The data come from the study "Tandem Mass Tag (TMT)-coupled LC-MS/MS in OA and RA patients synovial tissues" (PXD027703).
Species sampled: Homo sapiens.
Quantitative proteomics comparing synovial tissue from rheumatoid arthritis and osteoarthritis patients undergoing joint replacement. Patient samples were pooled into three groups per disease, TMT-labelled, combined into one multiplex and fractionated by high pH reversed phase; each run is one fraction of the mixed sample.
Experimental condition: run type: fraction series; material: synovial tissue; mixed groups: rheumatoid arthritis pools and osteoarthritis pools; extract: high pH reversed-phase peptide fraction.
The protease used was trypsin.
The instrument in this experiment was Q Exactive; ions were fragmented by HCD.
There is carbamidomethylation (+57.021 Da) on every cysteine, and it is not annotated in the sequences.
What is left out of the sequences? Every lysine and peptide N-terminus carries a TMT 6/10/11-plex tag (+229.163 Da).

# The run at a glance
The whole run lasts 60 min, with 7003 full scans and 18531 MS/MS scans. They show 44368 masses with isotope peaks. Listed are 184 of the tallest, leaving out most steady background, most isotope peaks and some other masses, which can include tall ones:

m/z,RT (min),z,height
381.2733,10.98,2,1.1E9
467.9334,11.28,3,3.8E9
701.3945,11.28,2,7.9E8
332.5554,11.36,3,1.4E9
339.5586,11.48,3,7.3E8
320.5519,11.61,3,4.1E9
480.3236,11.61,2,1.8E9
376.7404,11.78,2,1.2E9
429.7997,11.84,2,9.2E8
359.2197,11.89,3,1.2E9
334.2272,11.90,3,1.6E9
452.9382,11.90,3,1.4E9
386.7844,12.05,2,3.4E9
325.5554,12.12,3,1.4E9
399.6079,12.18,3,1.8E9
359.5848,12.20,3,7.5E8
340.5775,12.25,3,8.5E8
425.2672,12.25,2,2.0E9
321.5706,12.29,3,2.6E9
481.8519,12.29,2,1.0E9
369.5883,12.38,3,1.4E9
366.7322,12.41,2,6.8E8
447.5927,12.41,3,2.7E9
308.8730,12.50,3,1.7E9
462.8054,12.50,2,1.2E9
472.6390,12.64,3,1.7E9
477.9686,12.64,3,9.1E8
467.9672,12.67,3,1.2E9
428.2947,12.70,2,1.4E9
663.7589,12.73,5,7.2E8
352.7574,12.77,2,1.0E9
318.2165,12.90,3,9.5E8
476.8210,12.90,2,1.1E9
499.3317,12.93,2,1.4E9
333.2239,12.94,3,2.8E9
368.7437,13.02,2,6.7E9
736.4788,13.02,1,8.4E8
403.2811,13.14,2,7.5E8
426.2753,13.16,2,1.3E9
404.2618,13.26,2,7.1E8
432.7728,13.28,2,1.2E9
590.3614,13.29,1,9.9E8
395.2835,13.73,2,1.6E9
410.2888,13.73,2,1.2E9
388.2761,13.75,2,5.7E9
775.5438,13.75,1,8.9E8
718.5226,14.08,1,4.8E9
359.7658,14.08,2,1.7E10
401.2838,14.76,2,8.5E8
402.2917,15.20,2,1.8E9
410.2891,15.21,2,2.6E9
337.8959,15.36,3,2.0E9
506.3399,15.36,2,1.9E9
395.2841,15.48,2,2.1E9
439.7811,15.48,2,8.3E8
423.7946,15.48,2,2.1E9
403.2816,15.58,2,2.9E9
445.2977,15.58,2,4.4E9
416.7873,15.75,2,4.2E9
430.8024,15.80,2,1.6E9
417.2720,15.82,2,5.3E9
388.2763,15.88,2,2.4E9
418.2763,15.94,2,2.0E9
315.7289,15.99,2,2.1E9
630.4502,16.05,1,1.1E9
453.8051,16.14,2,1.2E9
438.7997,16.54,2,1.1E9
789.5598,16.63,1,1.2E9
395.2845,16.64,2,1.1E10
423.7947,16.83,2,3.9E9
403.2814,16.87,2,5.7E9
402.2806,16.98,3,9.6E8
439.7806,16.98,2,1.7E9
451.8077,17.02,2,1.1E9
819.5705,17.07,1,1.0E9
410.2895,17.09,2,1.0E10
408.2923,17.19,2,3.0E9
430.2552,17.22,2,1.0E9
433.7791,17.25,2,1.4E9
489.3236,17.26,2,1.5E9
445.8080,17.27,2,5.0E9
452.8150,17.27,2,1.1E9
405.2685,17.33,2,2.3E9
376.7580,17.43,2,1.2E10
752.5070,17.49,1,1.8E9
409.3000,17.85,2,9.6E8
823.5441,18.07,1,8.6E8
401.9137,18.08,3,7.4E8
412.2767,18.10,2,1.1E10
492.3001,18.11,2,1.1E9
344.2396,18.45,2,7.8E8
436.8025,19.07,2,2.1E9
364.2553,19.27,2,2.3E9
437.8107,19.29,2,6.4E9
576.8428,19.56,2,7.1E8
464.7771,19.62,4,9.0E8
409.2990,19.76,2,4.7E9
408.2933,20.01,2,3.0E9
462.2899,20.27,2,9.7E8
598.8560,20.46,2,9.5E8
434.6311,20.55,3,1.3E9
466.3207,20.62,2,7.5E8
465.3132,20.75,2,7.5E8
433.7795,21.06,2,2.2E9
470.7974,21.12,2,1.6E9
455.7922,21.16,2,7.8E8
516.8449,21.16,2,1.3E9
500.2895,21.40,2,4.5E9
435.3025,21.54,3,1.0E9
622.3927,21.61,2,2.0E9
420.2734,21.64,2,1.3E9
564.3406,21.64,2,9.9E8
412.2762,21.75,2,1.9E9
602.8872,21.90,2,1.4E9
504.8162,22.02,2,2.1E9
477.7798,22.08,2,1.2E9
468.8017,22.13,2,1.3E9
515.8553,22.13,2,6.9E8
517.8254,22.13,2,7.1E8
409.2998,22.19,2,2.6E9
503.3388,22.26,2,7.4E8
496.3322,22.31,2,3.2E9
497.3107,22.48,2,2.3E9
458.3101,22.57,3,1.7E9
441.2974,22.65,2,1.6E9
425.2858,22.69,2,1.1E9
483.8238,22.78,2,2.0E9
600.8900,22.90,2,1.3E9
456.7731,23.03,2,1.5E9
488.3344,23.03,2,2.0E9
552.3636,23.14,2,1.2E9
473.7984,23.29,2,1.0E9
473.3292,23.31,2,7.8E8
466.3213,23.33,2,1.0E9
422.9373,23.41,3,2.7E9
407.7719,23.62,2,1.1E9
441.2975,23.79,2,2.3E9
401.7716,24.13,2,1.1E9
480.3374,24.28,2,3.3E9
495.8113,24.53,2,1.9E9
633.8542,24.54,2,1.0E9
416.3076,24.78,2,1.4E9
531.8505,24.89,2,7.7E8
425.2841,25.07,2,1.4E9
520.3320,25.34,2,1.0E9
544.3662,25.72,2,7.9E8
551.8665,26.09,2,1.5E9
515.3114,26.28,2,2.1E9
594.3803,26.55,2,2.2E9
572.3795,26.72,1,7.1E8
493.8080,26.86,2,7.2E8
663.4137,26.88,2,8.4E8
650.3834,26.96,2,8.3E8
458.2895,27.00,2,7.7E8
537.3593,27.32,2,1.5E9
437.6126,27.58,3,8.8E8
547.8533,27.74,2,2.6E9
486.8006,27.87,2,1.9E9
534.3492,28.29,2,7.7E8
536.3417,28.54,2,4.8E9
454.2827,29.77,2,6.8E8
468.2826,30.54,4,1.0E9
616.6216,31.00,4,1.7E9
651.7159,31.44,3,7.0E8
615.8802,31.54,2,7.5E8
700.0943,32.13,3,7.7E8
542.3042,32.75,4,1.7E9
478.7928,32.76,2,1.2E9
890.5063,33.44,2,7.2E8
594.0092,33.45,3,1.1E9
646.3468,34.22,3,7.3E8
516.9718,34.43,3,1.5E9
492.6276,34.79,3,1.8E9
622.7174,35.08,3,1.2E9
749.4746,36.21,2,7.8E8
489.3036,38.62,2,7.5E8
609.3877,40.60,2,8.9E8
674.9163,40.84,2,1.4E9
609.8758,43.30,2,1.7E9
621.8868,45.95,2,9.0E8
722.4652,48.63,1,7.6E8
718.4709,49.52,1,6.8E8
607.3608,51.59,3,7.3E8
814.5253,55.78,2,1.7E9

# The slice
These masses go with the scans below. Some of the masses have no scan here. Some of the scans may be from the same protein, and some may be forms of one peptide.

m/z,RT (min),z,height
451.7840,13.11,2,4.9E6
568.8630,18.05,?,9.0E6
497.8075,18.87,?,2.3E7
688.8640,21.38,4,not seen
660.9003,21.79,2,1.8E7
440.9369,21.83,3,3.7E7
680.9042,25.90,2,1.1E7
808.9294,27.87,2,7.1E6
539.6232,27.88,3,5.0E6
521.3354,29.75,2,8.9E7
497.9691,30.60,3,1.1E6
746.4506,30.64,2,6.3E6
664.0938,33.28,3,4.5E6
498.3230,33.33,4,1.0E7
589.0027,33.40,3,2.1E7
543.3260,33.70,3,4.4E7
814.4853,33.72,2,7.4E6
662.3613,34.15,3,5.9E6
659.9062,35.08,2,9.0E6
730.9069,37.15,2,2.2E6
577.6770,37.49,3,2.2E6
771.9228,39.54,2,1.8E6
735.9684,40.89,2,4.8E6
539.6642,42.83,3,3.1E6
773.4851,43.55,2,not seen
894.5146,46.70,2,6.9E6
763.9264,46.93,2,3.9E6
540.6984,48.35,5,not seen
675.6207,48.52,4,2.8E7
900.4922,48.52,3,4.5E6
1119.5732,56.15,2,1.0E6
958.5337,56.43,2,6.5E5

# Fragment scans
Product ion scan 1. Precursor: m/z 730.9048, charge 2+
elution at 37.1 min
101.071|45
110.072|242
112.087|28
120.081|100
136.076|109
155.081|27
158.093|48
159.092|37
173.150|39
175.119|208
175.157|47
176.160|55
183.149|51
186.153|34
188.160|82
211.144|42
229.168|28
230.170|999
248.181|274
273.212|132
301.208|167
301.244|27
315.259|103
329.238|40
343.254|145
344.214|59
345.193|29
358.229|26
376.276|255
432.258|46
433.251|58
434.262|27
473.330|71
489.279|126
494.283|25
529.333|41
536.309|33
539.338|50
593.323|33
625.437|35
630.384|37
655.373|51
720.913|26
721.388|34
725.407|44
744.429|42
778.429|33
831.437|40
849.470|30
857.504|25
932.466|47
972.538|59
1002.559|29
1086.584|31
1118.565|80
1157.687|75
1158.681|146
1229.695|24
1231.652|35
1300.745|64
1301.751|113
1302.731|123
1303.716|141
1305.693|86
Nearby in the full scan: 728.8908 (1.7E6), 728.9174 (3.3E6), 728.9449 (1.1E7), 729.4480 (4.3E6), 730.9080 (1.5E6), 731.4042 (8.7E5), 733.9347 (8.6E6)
Best match: LWTGGLDNTVR [99%]
Source protein: Transducin-like enhancer protein 1 (TLE1, Q04724) (or a close relative)
Matched peaks: 112.087 -> R-NH3 immonium; 158.093 -> y1-NH3; 159.092 -> W immonium; 175.119 -> y1; 230.170 -> cleaved tag; 315.259 -> a1; 343.254 -> b1; 489.279 -> y4; 529.333 -> b2; 630.384 -> b3; 744.429 -> b5; 831.437 -> y8; 857.504 -> b6; 932.466 -> y9; 972.538 -> b7; 1086.584 -> b8; 1118.565 -> y10

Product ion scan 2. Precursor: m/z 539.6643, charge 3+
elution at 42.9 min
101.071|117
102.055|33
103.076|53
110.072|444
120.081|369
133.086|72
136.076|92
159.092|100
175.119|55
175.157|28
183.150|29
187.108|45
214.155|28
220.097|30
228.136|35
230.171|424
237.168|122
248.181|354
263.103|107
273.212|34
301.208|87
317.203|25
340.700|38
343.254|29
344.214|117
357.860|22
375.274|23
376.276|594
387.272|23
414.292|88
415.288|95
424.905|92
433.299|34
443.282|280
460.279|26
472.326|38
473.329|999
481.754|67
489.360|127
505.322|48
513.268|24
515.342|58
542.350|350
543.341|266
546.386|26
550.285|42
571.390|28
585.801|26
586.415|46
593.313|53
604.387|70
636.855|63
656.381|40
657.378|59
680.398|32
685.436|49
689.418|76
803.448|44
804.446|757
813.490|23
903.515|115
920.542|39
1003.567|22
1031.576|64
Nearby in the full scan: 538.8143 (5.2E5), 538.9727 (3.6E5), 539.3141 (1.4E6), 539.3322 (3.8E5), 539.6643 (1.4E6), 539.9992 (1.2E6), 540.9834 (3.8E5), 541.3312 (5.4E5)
Best match: NVVFDVQIPK [99%]
Source protein: Inter-alpha-trypsin inhibitor heavy chain H2 (ITIH2, P19823)
Matched peaks: 101.071 -> Q immonium; 120.081 -> F immonium; 228.136 -> int. VQ; 230.171 -> cleaved tag; 237.168 -> y2(2+); 263.103 -> int. FD; 344.214 -> b1; 376.276 -> y1; 415.288 -> a2; 443.282 -> b2; 473.329 -> y2; 542.350 -> b3; 586.415 -> y3; 689.418 -> b4; 804.446 -> b5; 903.515 -> b6; 1031.576 -> b7

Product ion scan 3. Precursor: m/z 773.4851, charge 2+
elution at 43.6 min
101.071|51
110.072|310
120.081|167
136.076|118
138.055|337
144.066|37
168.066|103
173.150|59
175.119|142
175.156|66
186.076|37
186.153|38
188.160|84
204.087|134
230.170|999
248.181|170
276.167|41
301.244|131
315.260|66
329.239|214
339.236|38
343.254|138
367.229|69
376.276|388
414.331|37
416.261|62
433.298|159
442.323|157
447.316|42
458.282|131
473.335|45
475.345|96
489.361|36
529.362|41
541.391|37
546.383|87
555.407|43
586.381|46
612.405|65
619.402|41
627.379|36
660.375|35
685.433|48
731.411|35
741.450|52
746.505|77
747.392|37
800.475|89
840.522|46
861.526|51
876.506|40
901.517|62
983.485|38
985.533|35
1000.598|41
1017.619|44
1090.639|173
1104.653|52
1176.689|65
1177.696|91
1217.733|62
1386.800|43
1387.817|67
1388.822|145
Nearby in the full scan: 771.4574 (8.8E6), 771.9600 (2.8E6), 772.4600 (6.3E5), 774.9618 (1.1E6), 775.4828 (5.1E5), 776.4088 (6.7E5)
Best match: VLSGVDTVLGK [99%]
Source protein: Perilipin-3 (PLIN3, O60664)
Matched peaks: 230.170 -> cleaved tag; 301.244 -> a1; 329.239 -> b1; 376.276 -> y1; 414.331 -> a2; 433.298 -> y2; 442.323 -> b2; 529.362 -> b3; 546.383 -> y3; 586.381 -> b4; 746.505 -> y5; 800.475 -> b6; 861.526 -> y6; 901.517 -> b7; 1000.598 -> b8; 1017.619 -> y8; 1104.653 -> y9; 1217.733 -> y10

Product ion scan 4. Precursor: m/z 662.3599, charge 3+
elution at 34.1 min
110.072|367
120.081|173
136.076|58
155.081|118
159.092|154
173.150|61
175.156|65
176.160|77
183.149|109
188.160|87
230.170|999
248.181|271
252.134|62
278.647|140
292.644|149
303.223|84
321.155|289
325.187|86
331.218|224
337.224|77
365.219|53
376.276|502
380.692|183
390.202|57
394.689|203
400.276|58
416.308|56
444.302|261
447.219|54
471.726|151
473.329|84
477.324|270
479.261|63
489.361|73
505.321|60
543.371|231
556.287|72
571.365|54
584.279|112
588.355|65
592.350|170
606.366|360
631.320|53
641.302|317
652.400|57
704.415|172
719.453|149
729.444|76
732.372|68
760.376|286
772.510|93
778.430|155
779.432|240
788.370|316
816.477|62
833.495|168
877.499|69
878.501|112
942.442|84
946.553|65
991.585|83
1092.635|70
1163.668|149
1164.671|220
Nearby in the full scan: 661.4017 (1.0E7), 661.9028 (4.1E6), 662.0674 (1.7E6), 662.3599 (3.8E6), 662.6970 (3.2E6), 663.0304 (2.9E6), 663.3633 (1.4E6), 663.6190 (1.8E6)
Best match: CGHGFPGPLNIETK [99%]
Source protein: Complement C1s subcomponent (C1S, P09871)
Matched peaks: 110.072 -> H immonium; 120.081 -> F immonium; 230.170 -> cleaved tag; 252.134 -> int. PGP; 292.644 -> b3(2+); 321.155 -> b4(2+); 325.187 -> int. PLN; 365.219 -> int. PGPL; 376.276 -> y1; 390.202 -> b1; 394.689 -> b5(2+); 447.219 -> b2; 471.726 -> b7(2+); 477.324 -> y2; 479.261 -> int. PGPLN; 556.287 -> a3; 584.279 -> b3; 588.355 -> y3-H2O; 606.366 -> y3; 641.302 -> b4; 719.453 -> y4; 760.376 -> a5; 788.370 -> b5; 833.495 -> y5; 942.442 -> b7

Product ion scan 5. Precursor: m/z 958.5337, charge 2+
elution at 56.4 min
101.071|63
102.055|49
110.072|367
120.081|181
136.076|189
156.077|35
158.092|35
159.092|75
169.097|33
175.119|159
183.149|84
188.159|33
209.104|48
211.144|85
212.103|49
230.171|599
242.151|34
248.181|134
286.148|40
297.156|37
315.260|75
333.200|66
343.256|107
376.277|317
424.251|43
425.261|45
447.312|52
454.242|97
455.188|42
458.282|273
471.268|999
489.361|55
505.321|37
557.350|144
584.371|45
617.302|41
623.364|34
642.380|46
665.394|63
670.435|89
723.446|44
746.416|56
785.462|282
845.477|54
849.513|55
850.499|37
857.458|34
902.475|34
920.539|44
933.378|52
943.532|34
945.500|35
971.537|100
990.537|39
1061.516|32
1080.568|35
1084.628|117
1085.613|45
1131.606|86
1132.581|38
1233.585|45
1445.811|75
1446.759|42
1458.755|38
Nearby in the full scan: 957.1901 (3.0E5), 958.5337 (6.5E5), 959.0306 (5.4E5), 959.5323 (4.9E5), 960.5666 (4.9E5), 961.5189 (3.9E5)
Best match: IDVIDWLVFDPAQR [90%]
Source protein: Nuclear pore complex protein Nup107 (NUP107, P57740)
Matched peaks: 101.071 -> Q immonium; 120.081 -> F immonium; 158.092 -> y1-NH3; 159.092 -> W immonium; 169.097 -> int. PA; 175.119 -> y1; 230.171 -> cleaved tag; 286.148 -> y2-NH3; 297.156 -> int. PAQ; 315.260 -> a1; 343.256 -> b1; 454.242 -> y4-NH3; 458.282 -> b2; 471.268 -> y4; 557.350 -> b3; 670.435 -> b4; 785.462 -> b5; 971.537 -> b6; 1084.628 -> b7; 1131.606 -> y9; 1445.811 -> b10

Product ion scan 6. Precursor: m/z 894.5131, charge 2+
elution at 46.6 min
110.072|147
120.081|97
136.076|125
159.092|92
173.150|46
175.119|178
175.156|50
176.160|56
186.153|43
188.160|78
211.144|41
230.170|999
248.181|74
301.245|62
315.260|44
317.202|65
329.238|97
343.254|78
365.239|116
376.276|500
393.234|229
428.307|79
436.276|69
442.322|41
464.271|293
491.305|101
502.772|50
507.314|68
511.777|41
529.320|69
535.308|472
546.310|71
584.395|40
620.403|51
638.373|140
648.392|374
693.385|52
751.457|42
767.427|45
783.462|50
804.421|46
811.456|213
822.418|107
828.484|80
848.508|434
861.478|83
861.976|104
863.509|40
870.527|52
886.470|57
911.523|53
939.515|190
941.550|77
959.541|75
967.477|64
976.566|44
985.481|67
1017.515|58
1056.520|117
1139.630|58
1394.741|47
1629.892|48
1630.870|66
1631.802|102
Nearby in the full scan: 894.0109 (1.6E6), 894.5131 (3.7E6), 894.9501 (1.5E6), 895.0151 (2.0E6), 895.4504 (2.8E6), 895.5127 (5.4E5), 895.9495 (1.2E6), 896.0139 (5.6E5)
Best match: no peptide assigned
Part of the spectrum fits: STQFEYAWCLVR, 2+, precursor 894.94. Ions: 175.119 -> y1; 546.310 -> b3; 804.421 -> y6; 822.418 -> b5; 967.477 -> y7; 985.481 -> b6; 1056.520 -> b7

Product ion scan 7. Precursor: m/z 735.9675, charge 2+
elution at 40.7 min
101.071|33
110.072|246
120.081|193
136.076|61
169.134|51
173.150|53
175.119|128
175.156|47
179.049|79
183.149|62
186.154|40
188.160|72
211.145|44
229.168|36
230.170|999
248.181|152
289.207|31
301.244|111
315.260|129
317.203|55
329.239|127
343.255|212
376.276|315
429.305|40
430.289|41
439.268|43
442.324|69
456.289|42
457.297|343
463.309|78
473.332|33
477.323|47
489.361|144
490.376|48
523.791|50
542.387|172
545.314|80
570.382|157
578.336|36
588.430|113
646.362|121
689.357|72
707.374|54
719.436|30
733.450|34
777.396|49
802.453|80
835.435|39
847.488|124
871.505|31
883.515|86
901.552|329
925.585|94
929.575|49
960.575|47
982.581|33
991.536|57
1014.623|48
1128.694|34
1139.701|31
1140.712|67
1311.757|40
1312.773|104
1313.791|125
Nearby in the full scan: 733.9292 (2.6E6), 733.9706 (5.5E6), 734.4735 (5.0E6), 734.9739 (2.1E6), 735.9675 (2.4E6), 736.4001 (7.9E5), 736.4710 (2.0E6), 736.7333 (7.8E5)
Best match: LNIPTDVLK [99%]
Source protein: Endoplasmic reticulum aminopeptidase 2 (ERAP2, Q6P179)
Matched peaks: 230.170 -> cleaved tag; 315.260 -> a1; 343.255 -> b1; 376.276 -> y1; 429.305 -> a2; 457.297 -> b2; 489.361 -> y2; 542.387 -> a3; 570.382 -> b3; 588.430 -> y3; 883.515 -> b6; 901.552 -> y6; 982.581 -> b7; 1128.694 -> y8
Likely interfering peptide: IVFSGNLFQHQEDSK, 3+, precursor 736.40. Ions: 442.324 -> b2; 463.309 -> y2; 578.336 -> y3; 707.374 -> y4; 733.450 -> b5; 835.435 -> y5; 847.488 -> b6; 960.575 -> b7

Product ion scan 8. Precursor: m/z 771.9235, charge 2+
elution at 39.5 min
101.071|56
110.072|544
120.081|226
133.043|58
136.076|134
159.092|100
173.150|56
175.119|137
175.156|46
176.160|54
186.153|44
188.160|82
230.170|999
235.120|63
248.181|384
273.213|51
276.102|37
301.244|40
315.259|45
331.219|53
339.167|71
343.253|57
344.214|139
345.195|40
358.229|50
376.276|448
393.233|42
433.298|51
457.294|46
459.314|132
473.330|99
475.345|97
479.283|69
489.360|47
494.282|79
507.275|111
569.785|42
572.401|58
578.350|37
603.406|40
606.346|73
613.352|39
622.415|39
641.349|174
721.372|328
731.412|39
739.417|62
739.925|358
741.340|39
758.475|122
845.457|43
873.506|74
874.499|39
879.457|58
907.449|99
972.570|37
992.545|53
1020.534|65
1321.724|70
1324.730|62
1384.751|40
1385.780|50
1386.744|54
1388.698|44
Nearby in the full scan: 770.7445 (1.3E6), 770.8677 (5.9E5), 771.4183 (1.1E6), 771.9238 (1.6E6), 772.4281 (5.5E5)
Best match: NYVDWIM(ox)K [99%]
Source protein: Complement C1s subcomponent (C1S, P09871)
Matched peaks: 136.076 -> Y immonium; 159.092 -> W immonium; 230.170 -> cleaved tag; 344.214 -> b1; 376.276 -> y1; 459.314 -> y2-CH4SO; 479.283 -> a2; 507.275 -> b2; 572.401 -> y3-CH4SO; 578.350 -> a3; 606.346 -> b3; 721.372 -> b4; 739.925 -> prec-CH4SO(2+); 758.475 -> y4-CH4SO; 873.506 -> y5-CH4SO; 879.457 -> a5; 907.449 -> b5; 972.570 -> y6-CH4SO; 992.545 -> a6; 1020.534 -> b6

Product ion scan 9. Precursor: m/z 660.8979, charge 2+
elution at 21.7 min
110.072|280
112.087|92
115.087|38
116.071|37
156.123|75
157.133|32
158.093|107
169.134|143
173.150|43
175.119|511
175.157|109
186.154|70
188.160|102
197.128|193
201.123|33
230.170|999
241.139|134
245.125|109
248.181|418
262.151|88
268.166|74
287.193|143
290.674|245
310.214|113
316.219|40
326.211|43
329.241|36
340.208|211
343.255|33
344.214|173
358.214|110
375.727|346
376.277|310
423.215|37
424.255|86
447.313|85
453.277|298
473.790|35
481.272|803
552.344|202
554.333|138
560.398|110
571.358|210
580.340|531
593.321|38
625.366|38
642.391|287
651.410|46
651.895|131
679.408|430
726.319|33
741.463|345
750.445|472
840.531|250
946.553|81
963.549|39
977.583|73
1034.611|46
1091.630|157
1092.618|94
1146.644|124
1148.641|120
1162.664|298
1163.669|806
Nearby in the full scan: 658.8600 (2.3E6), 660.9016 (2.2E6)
Best match: GGHVVAPVLSR [90%]
Source protein: Glutathione hydrolase 5 proenzyme (GGT5, P36269)
Matched peaks: 110.072 -> H immonium; 112.087 -> R-NH3 immonium; 158.093 -> y1-NH3; 169.134 -> int. PV-CO; 175.119 -> y1; 197.128 -> int. PV; 201.123 -> int. LS; 230.170 -> cleaved tag; 245.125 -> y2-NH3; 262.151 -> y2; 268.166 -> int. VAP; 287.193 -> b1; 310.214 -> int. PVL; 316.219 -> a2; 340.208 -> b5(2+); 344.214 -> b2; 358.214 -> y3-NH3; 375.727 -> b6(2+); 424.255 -> b7(2+); 453.277 -> a3; 473.790 -> b8(2+); 481.272 -> b3; 552.344 -> a4; 554.333 -> y5-NH3; 571.358 -> y5; 580.340 -> b4; 625.366 -> y6-NH3; 642.391 -> y6; 651.410 -> a5; 651.895 -> prec-H2O(2+); 679.408 -> b5; 741.463 -> y7; 750.445 -> b6; 840.531 -> y8; 977.583 -> y9; 1034.611 -> y10

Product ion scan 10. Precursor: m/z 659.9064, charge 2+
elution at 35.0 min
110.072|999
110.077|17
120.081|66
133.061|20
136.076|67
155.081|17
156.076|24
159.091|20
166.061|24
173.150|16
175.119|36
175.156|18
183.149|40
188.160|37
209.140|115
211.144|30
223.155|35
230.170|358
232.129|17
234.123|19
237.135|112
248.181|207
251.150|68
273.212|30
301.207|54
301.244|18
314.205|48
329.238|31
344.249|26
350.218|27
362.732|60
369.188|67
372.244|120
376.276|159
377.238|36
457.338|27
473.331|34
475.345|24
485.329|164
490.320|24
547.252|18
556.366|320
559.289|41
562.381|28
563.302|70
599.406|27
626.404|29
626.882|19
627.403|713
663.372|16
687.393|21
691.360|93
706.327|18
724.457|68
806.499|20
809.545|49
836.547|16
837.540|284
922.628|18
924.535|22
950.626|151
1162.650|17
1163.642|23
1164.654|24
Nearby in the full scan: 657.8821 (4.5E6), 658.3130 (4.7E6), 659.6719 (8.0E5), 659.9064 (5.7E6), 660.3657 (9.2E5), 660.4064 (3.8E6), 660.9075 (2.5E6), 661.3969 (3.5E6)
Best match: AAIAAPILHVN [99%]
Source protein: Glutathione hydrolase 5 proenzyme (GGT5, P36269)
Matched peaks: 110.072 -> H immonium; 133.061 -> y1; 183.149 -> int. PI-CO; 209.140 -> int. HV-CO; 211.144 -> int. PI; 223.155 -> int. LH-CO; 230.170 -> cleaved tag; 232.129 -> y2; 237.135 -> int. HV; 251.150 -> int. LH; 273.212 -> a1; 301.207 -> b1; 344.249 -> a2; 350.218 -> int. LHV; 369.188 -> y3; 372.244 -> b2; 457.338 -> a3; 485.329 -> b3; 556.366 -> b4; 599.406 -> a5; 627.403 -> b5; 724.457 -> b6; 809.545 -> a7; 837.540 -> b7; 922.628 -> a8; 950.626 -> b8

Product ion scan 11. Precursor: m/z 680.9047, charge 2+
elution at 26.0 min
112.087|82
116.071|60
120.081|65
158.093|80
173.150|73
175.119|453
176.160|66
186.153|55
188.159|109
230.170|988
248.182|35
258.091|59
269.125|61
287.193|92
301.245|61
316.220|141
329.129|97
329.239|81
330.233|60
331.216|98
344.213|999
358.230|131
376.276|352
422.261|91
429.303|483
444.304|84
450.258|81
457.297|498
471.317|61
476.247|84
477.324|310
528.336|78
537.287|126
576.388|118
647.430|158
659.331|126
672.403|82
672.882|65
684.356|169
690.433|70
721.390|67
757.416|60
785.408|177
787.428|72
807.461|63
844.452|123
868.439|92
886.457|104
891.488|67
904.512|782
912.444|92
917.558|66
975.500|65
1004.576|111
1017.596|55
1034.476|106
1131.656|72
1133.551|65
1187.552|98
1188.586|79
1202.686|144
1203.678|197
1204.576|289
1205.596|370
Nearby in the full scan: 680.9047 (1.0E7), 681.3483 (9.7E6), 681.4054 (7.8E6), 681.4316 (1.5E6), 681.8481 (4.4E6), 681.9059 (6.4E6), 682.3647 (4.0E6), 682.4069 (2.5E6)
Best match: NIPCAVTK [99%]
Source protein: Complement component C6 (C6, P13671)
Matched peaks: 230.170 -> cleaved tag; 258.091 -> int. PC; 316.220 -> a1; 329.129 -> int. PCA; 344.213 -> b1; 376.276 -> y1; 429.303 -> a2; 457.297 -> b2; 477.324 -> y2; 576.388 -> y3; 647.430 -> y4; 807.461 -> y5; 904.512 -> y6; 1017.596 -> y7
Likely interfering peptide: GYSFTTTAER, 2+, precursor 681.35. Ions: 175.119 -> y1; 450.258 -> b2; 476.247 -> y4; 537.287 -> b3; 684.356 -> b4; 785.408 -> b5; 912.444 -> y8

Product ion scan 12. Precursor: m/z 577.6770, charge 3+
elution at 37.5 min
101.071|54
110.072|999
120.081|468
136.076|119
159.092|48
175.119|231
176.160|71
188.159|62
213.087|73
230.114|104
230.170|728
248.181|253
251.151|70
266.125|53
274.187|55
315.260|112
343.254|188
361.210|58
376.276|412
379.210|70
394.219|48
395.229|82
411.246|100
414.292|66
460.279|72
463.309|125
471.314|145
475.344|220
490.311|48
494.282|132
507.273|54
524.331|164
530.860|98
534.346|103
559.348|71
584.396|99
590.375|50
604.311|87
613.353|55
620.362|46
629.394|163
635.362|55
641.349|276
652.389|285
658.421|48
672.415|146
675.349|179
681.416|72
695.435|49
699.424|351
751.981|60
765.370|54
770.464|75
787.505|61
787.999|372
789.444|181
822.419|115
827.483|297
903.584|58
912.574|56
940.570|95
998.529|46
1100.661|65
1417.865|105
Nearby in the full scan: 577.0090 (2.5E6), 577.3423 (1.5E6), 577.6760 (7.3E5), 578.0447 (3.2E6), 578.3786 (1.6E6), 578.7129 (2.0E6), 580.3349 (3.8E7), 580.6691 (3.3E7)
Best match: LAGLDAGLHQLHVR selected as M+2 [99%]
Source protein: C-type lectin domain family 11 member A (CLEC11A, Q9Y240)
Matched peaks: 101.071 -> Q immonium; 110.072 -> H immonium; 175.119 -> y1; 230.170 -> cleaved tag; 274.187 -> y2; 315.260 -> a1; 343.254 -> b1; 379.210 -> int. LHQ; 394.219 -> y3-NH3; 395.229 -> y6(2+); 411.246 -> y3; 414.292 -> b2; 471.314 -> b3; 524.331 -> y4; 584.396 -> b4; 635.362 -> y5-NH3; 652.389 -> y5; 681.416 -> b5-H2O; 699.424 -> b5; 770.464 -> b6; 789.444 -> y6; 827.483 -> b7; 912.574 -> a8; 940.570 -> b8

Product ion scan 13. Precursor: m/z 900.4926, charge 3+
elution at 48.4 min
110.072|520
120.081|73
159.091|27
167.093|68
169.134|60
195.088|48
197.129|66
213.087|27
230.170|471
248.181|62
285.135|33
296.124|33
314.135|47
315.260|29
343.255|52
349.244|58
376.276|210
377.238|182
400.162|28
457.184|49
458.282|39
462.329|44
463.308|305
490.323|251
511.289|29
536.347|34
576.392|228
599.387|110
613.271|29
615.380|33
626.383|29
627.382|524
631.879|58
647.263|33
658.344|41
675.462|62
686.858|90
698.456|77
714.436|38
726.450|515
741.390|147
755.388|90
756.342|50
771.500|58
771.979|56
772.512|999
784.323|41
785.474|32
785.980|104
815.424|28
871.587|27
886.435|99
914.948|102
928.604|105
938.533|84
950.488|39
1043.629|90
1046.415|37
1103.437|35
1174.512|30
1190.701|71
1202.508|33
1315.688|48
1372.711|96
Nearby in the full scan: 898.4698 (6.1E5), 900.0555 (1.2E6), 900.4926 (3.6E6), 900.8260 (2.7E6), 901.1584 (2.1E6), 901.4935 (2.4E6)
Best match: FLHVPDTFEGHFDGVPVISK [99%]
Source protein: Inter-alpha-trypsin inhibitor heavy chain H2 (ITIH2, P19823)
Matched peaks: 110.072 -> H immonium; 120.081 -> F immonium; 167.093 -> int. GH-CO; 169.134 -> int. VP-CO; 195.088 -> int. GH; 197.129 -> int. VP; 213.087 -> int. PD; 230.170 -> cleaved tag; 285.135 -> int. HF; 296.124 -> int. PDT-H2O; 314.135 -> int. PDT; 349.244 -> a1; 376.276 -> y1; 377.238 -> b1; 400.162 -> int. HFD; 457.184 -> int. GHFD; 462.329 -> a2; 463.308 -> y2; 490.323 -> b2; 511.289 -> b7-H2O(2+); 576.392 -> y3; 599.387 -> a3; 627.382 -> b3; 647.263 -> int. PDTFEG; 658.344 -> b9(2+); 675.462 -> y4; 686.858 -> b10(2+); 698.456 -> a4; 726.450 -> b4; 755.388 -> b11(2+); 772.512 -> y5; 871.587 -> y6; 886.435 -> b13(2+); 914.948 -> b14(2+); 928.604 -> y7; 938.533 -> b6; 1043.629 -> y8; 1190.701 -> y9; 1315.688 -> b9; 1372.711 -> b10

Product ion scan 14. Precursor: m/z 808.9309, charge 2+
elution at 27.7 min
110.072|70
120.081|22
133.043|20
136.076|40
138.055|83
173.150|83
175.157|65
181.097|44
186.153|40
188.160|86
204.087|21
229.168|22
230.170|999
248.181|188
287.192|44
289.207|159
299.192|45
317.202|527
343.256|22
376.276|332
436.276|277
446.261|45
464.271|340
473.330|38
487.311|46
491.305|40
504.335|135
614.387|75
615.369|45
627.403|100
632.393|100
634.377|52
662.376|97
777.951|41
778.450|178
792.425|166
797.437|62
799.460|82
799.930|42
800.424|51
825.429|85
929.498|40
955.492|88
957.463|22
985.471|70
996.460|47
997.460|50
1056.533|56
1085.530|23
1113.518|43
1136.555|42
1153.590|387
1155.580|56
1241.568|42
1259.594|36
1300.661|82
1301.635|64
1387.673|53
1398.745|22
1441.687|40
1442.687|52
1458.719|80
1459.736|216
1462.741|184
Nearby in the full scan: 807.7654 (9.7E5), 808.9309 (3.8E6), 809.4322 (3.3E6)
Best match: SFPTYCQQK [99%]
Source protein: Complement factor I (CFI, P05156)
Matched peaks: 120.081 -> F immonium; 133.043 -> C(cam) immonium; 136.076 -> Y immonium; 230.170 -> cleaved tag; 289.207 -> a1; 317.202 -> b1; 376.276 -> y1; 436.276 -> a2; 446.261 -> b2-H2O; 464.271 -> b2; 487.311 -> y2-NH3; 504.335 -> y2; 614.387 -> y3-H2O; 615.369 -> y3-NH3; 632.393 -> y3; 634.377 -> a4; 662.376 -> b4; 792.425 -> y4; 797.437 -> a5; 799.930 -> prec-H2O(2+); 800.424 -> prec-NH3(2+); 825.429 -> b5; 955.492 -> y5; 985.471 -> b6; 1056.533 -> y6; 1085.530 -> a7; 1113.518 -> b7; 1136.555 -> y7-NH3; 1153.590 -> y7; 1241.568 -> b8; 1300.661 -> y8

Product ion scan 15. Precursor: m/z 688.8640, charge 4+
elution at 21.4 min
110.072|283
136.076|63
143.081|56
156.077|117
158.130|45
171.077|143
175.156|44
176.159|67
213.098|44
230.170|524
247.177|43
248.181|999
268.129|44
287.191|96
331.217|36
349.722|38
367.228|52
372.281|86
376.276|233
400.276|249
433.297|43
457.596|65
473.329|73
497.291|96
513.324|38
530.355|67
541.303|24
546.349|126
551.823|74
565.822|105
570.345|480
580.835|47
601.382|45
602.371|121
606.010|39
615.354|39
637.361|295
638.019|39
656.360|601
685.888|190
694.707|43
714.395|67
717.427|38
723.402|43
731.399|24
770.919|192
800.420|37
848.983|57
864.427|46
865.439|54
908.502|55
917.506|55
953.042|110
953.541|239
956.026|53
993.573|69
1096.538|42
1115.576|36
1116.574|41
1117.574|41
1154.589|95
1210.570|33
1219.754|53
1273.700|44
Best match: none found

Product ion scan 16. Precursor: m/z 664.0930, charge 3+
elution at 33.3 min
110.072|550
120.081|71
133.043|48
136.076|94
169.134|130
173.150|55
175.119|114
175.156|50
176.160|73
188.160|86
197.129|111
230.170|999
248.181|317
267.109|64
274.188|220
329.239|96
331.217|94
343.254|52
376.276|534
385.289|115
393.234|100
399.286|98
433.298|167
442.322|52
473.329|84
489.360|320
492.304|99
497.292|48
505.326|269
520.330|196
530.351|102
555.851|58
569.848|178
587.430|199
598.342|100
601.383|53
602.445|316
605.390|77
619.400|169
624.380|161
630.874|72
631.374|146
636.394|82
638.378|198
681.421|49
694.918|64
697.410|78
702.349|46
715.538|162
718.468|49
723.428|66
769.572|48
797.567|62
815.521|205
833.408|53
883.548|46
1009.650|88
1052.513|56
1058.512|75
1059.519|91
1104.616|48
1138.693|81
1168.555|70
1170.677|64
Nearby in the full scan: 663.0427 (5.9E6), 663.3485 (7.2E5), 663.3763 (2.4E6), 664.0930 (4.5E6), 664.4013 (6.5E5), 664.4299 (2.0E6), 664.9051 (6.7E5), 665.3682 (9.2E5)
Best match: KPIPDEHLILK [99%]
Source protein: Protein transport protein Sec31A (SEC31A, O94979)
Matched peaks: 110.072 -> H immonium; 230.170 -> cleaved tag; 376.276 -> y1; 399.286 -> b3(2+); 489.360 -> y2; 505.326 -> b5(2+); 569.848 -> b6(2+); 587.430 -> b1; 602.445 -> y3; 638.378 -> b7(2+); 694.918 -> b8(2+); 769.572 -> a3; 797.567 -> b3; 1009.650 -> b5; 1138.693 -> b6

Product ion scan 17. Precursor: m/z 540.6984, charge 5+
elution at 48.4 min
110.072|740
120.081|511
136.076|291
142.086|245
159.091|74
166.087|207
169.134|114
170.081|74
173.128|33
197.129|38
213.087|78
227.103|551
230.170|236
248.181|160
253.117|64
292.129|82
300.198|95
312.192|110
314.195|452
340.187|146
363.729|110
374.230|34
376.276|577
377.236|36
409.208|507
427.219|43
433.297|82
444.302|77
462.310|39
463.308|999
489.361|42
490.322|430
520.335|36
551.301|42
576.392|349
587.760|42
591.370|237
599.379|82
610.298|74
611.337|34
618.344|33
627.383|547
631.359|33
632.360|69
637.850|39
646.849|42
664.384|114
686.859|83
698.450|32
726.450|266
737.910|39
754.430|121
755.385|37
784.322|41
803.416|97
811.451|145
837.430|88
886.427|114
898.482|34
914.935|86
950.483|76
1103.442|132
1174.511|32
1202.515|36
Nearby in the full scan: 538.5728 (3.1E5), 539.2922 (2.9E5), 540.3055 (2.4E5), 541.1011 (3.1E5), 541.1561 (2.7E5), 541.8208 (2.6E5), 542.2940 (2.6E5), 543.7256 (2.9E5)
The same neutral mass as scan 13, in a different charge state and at about the same time. Shared peaks include that scan's b4, b10(2+), b11(2+), b13(2+), b14(2+), y1, y2 and y3.
Best match: FLHVPDTFEGHFDGVPVISK [99%]
Source protein: Inter-alpha-trypsin inhibitor heavy chain H2 (ITIH2, P19823)
Matched peaks: 110.072 -> H immonium; 120.081 -> F immonium; 169.134 -> int. VP-CO; 197.129 -> int. VP; 213.087 -> int. PD; 230.170 -> cleaved tag; 314.195 -> b3(2+); 363.729 -> b4(2+); 376.276 -> y1; 377.236 -> b1; 463.308 -> y2; 490.322 -> b2; 576.392 -> y3; 599.379 -> a3; 610.298 -> b14(3+); 627.383 -> b3; 664.384 -> y10(2+); 686.859 -> b10(2+); 726.450 -> b4; 755.385 -> b11(2+); 886.427 -> b13(2+); 914.935 -> b14(2+)

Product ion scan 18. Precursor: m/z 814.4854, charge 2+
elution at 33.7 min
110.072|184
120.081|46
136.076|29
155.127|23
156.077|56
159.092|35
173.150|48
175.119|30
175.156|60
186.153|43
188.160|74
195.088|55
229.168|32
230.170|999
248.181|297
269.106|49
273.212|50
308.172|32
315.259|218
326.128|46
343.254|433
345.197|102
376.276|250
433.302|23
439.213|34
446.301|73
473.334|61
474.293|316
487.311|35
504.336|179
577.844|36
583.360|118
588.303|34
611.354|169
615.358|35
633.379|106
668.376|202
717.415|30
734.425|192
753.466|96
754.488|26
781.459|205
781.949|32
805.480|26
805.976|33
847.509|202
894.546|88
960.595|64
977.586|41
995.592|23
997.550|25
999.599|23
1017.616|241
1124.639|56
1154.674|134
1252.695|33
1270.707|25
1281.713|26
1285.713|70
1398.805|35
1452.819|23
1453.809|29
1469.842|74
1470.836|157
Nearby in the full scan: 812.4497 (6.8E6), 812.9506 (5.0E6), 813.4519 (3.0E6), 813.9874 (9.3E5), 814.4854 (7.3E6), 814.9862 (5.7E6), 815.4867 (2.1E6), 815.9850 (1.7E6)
Best match: LMHGILTEQK [99%]
Source protein: Estradiol 17-beta-dehydrogenase 11 (HSD17B11, Q8NBQ5)
Matched peaks: 110.072 -> H immonium; 195.088 -> int. HG; 230.170 -> cleaved tag; 269.106 -> int. MH; 308.172 -> int. HGI; 315.259 -> a1; 326.128 -> int. MHG; 343.254 -> b1; 376.276 -> y1; 439.213 -> int. MHGI; 446.301 -> a2; 474.293 -> b2; 487.311 -> y2-NH3; 504.336 -> y2; 577.844 -> y8(2+); 583.360 -> a3; 611.354 -> b3; 633.379 -> y3; 668.376 -> b4; 734.425 -> y4; 753.466 -> a5; 781.459 -> b5; 805.480 -> prec-H2O(2+); 805.976 -> prec-NH3(2+); 847.509 -> y5; 894.546 -> b6; 960.595 -> y6; 977.586 -> b7-H2O; 995.592 -> b7; 999.599 -> y7-H2O; 1017.616 -> y7; 1124.639 -> b8; 1154.674 -> y8; 1252.695 -> b9; 1285.713 -> y9

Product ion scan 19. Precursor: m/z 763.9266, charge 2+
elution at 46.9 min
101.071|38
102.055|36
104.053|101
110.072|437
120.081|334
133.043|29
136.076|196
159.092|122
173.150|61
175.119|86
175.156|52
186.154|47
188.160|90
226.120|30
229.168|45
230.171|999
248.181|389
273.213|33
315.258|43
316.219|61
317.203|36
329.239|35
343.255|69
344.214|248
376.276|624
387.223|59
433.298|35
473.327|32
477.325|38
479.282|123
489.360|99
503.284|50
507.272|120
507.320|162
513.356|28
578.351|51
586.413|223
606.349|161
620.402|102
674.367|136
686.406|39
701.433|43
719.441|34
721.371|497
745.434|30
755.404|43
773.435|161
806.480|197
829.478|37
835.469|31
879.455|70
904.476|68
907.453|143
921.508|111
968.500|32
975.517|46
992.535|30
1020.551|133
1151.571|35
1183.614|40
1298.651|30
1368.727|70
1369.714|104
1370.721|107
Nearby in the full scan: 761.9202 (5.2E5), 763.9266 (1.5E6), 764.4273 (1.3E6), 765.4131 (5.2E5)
Compared with scan 8, the neutral mass is about 15.99 Da lighter. Recurring here: scan 8's b1, b2, b3, b4, b5 and y1.
Best match: NYVDWIMK [99%]
Source protein: Complement C1s subcomponent (C1S, P09871)
Matched peaks: 104.053 -> M immonium; 136.076 -> Y immonium; 159.092 -> W immonium; 230.171 -> cleaved tag; 316.219 -> a1; 344.214 -> b1; 376.276 -> y1; 479.282 -> a2; 507.272 -> b2; 507.320 -> y2; 578.351 -> a3; 606.349 -> b3; 620.402 -> y3; 721.371 -> b4; 806.480 -> y4; 879.455 -> a5; 904.476 -> y5-NH3; 907.453 -> b5; 921.508 -> y5; 1151.571 -> b7

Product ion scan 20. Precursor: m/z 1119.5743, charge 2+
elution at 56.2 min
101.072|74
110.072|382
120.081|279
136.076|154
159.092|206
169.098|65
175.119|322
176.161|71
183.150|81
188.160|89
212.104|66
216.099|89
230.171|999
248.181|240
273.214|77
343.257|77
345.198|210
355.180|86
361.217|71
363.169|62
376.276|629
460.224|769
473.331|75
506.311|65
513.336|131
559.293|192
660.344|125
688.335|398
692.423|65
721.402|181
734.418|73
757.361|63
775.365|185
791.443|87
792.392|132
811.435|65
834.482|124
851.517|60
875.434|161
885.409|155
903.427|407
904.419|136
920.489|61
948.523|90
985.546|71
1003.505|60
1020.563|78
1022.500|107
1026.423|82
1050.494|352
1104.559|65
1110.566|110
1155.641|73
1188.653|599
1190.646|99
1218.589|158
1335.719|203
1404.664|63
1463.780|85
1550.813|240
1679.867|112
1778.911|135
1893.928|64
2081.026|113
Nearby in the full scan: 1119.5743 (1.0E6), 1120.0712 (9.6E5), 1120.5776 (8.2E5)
Best match: DDVESQFPAWISQFLAR [99%]
Source protein: SUN domain-containing protein 2 (SUN2, Q9UH99)
Matched peaks: 101.072 -> Q immonium; 120.081 -> F immonium; 159.092 -> W immonium; 169.098 -> int. PA; 175.119 -> y1; 216.099 -> int. SQ; 230.171 -> cleaved tag; 345.198 -> b1; 363.169 -> int. SQF; 460.224 -> b2; 506.311 -> y4; 559.293 -> b3; 660.344 -> a4; 688.335 -> b4; 721.402 -> y6; 757.361 -> b5-H2O; 775.365 -> b5; 834.482 -> y7; 875.434 -> a6; 885.409 -> b6-H2O; 903.427 -> b6; 1020.563 -> y8; 1022.500 -> a7; 1050.494 -> b7; 1110.566 -> prec-H2O(2+); 1188.653 -> y10; 1218.589 -> b9; 1335.719 -> y11; 1404.664 -> b10; 1463.780 -> y12; 1550.813 -> y13; 1679.867 -> y14; 1778.911 -> y15

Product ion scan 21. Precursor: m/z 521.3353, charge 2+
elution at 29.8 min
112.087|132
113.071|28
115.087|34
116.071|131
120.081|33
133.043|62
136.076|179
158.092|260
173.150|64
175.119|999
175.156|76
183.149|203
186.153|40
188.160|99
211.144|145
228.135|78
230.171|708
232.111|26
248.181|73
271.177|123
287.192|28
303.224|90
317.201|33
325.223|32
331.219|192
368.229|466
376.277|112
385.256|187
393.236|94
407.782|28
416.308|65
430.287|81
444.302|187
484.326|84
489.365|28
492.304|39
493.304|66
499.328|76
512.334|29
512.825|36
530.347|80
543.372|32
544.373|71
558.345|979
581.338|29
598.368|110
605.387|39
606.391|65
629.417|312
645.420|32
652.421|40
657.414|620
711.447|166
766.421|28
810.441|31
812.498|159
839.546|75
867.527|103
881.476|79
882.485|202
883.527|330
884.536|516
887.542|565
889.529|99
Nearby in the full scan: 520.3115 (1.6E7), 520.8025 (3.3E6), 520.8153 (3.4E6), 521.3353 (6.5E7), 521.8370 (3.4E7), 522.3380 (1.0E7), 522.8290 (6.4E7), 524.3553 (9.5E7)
Best match: TINVPLR [98%]
Source protein: Complement C1q subcomponent subunit B (C1QB, P02746)
Matched peaks: 112.087 -> R-NH3 immonium; 158.092 -> y1-NH3; 175.119 -> y1; 183.149 -> int. PL-CO; 211.144 -> int. PL; 228.135 -> int. IN; 230.171 -> cleaved tag; 271.177 -> y2-NH3; 303.224 -> a1; 331.219 -> b1; 368.229 -> y3-NH3; 385.256 -> y3; 416.308 -> a2; 444.302 -> b2; 484.326 -> y4; 512.334 -> prec-H2O(2+); 512.825 -> prec-NH3(2+); 530.347 -> a3; 558.345 -> b3; 581.338 -> y5-NH3; 598.368 -> y5; 629.417 -> a4; 657.414 -> b4; 711.447 -> y6

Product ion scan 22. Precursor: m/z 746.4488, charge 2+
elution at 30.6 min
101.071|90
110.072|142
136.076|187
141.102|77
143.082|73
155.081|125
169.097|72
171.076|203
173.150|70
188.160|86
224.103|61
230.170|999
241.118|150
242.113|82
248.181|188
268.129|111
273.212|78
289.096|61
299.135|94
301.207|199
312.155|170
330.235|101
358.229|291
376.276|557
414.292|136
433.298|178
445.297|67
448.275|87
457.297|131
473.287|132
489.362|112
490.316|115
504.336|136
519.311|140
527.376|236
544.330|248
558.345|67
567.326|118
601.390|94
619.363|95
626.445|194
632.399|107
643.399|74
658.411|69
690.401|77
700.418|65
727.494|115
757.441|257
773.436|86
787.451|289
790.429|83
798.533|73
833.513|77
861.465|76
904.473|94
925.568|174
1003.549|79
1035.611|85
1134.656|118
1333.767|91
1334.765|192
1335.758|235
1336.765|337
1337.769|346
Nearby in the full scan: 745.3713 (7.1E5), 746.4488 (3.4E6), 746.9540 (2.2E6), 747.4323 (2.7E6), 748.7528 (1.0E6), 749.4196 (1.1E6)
Best match: QVTTGGMVLK [99%]
Source protein: Complement C1q subcomponent subunit B (C1QB, P02746)
Matched peaks: 101.071 -> Q immonium; 230.170 -> cleaved tag; 330.235 -> a1; 358.229 -> b1; 376.276 -> y1; 457.297 -> b2; 489.362 -> y2; 558.345 -> b3; 773.436 -> b6; 833.513 -> y6; 904.473 -> b7; 1003.549 -> b8; 1035.611 -> y8

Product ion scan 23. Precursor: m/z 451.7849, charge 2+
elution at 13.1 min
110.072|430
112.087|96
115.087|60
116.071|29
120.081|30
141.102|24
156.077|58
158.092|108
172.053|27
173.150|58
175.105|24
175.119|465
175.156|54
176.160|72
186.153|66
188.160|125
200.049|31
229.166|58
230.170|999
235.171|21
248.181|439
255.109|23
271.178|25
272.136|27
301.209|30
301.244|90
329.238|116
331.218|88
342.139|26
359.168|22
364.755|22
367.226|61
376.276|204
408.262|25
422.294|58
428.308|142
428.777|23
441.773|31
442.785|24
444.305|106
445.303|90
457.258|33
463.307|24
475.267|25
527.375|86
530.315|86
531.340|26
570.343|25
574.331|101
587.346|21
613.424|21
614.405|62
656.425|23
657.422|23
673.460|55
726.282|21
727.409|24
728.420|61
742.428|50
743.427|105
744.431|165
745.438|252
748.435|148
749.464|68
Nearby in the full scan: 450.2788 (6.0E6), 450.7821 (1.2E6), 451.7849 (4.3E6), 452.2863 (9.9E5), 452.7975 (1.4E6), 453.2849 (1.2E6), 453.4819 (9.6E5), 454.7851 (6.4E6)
Best match: VVVSGGR [50%] or another sequence or form [50%]
Source protein: Electron transfer flavoprotein subunit alpha, mitochondrial (ETFA, P13804), if the peptide is right
Matched peaks: 112.087 -> R-NH3 immonium; 158.092 -> y1-NH3; 175.119 -> y1; 230.170 -> cleaved tag; 272.136 -> y3-NH3; 301.244 -> a1; 329.238 -> b1; 359.168 -> y4-NH3; 428.308 -> b2; 442.785 -> prec-H2O(2+); 475.267 -> y5; 527.375 -> b3; 574.331 -> y6; 614.405 -> b4

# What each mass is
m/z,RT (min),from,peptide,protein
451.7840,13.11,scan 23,VVVSGGR (uncertain),"ETFA, if the peptide is right"
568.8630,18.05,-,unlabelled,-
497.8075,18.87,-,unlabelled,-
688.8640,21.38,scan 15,unlabelled,-
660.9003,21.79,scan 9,GGHVVAPVLSR,GGT5
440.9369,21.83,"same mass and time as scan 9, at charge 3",GGHVVAPVLSR,GGT5
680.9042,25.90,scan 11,NIPCAVTK,C6
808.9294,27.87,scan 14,SFPTYCQQK,CFI
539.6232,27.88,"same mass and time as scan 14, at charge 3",SFPTYCQQK,CFI
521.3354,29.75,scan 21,TINVPLR,C1QB
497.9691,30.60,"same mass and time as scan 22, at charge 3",QVTTGGMVLK,C1QB
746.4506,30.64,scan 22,QVTTGGMVLK,C1QB
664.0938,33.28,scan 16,KPIPDEHLILK,SEC31A
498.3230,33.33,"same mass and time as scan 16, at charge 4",KPIPDEHLILK,SEC31A
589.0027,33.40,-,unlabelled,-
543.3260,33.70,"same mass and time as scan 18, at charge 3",LMHGILTEQK,HSD17B11
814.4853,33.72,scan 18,LMHGILTEQK,HSD17B11
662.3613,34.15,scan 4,CGHGFPGPLNIETK,C1S
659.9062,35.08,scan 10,AAIAAPILHVN,GGT5
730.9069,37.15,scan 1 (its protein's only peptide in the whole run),LWTGGLDNTVR,TLE1 (or a close relative) (rests on one peptide)
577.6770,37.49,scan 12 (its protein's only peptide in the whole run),LAGLDAGLHQLHVR selected as M+2,CLEC11A (rests on one peptide)
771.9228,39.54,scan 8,NYVDWIM(ox)K,C1S
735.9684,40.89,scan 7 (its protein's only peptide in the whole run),LNIPTDVLK,ERAP2 (rests on one peptide)
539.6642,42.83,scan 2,NVVFDVQIPK,ITIH2
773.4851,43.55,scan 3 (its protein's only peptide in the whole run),VLSGVDTVLGK,PLIN3 (rests on one peptide)
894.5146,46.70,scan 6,unlabelled,-
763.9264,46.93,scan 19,NYVDWIMK,C1S
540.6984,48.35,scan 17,FLHVPDTFEGHFDGVPVISK,ITIH2
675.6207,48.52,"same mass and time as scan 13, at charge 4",FLHVPDTFEGHFDGVPVISK,ITIH2
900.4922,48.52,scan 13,FLHVPDTFEGHFDGVPVISK,ITIH2
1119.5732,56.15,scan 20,DDVESQFPAWISQFLAR,SUN2
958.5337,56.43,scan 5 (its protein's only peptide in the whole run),IDVIDWLVFDPAQR,NUP107 (rests on one peptide)

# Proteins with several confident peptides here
- Scans 2, 13 and 17: 2 peptides of Inter-alpha-trypsin inhibitor heavy chain H2 (ITIH2, P19823). These scans cover residues 103-112 and 223-242 of its 946 residues.
- Scans 4, 8 and 19: 2 peptides of Complement C1s subcomponent (C1S, P09871). These scans cover residues 251-264 and 670-677 of its 688 residues.
- Scans 9 and 10: 2 peptides of Glutathione hydrolase 5 proenzyme (GGT5, P36269). These scans cover residues 172-182 and 515-525 of its 586 residues.
- Scans 21 and 22: 2 peptides of Complement C1q subcomponent subunit B (C1QB, P02746). These scans cover residues 129-135 and 206-215 of its 253 residues.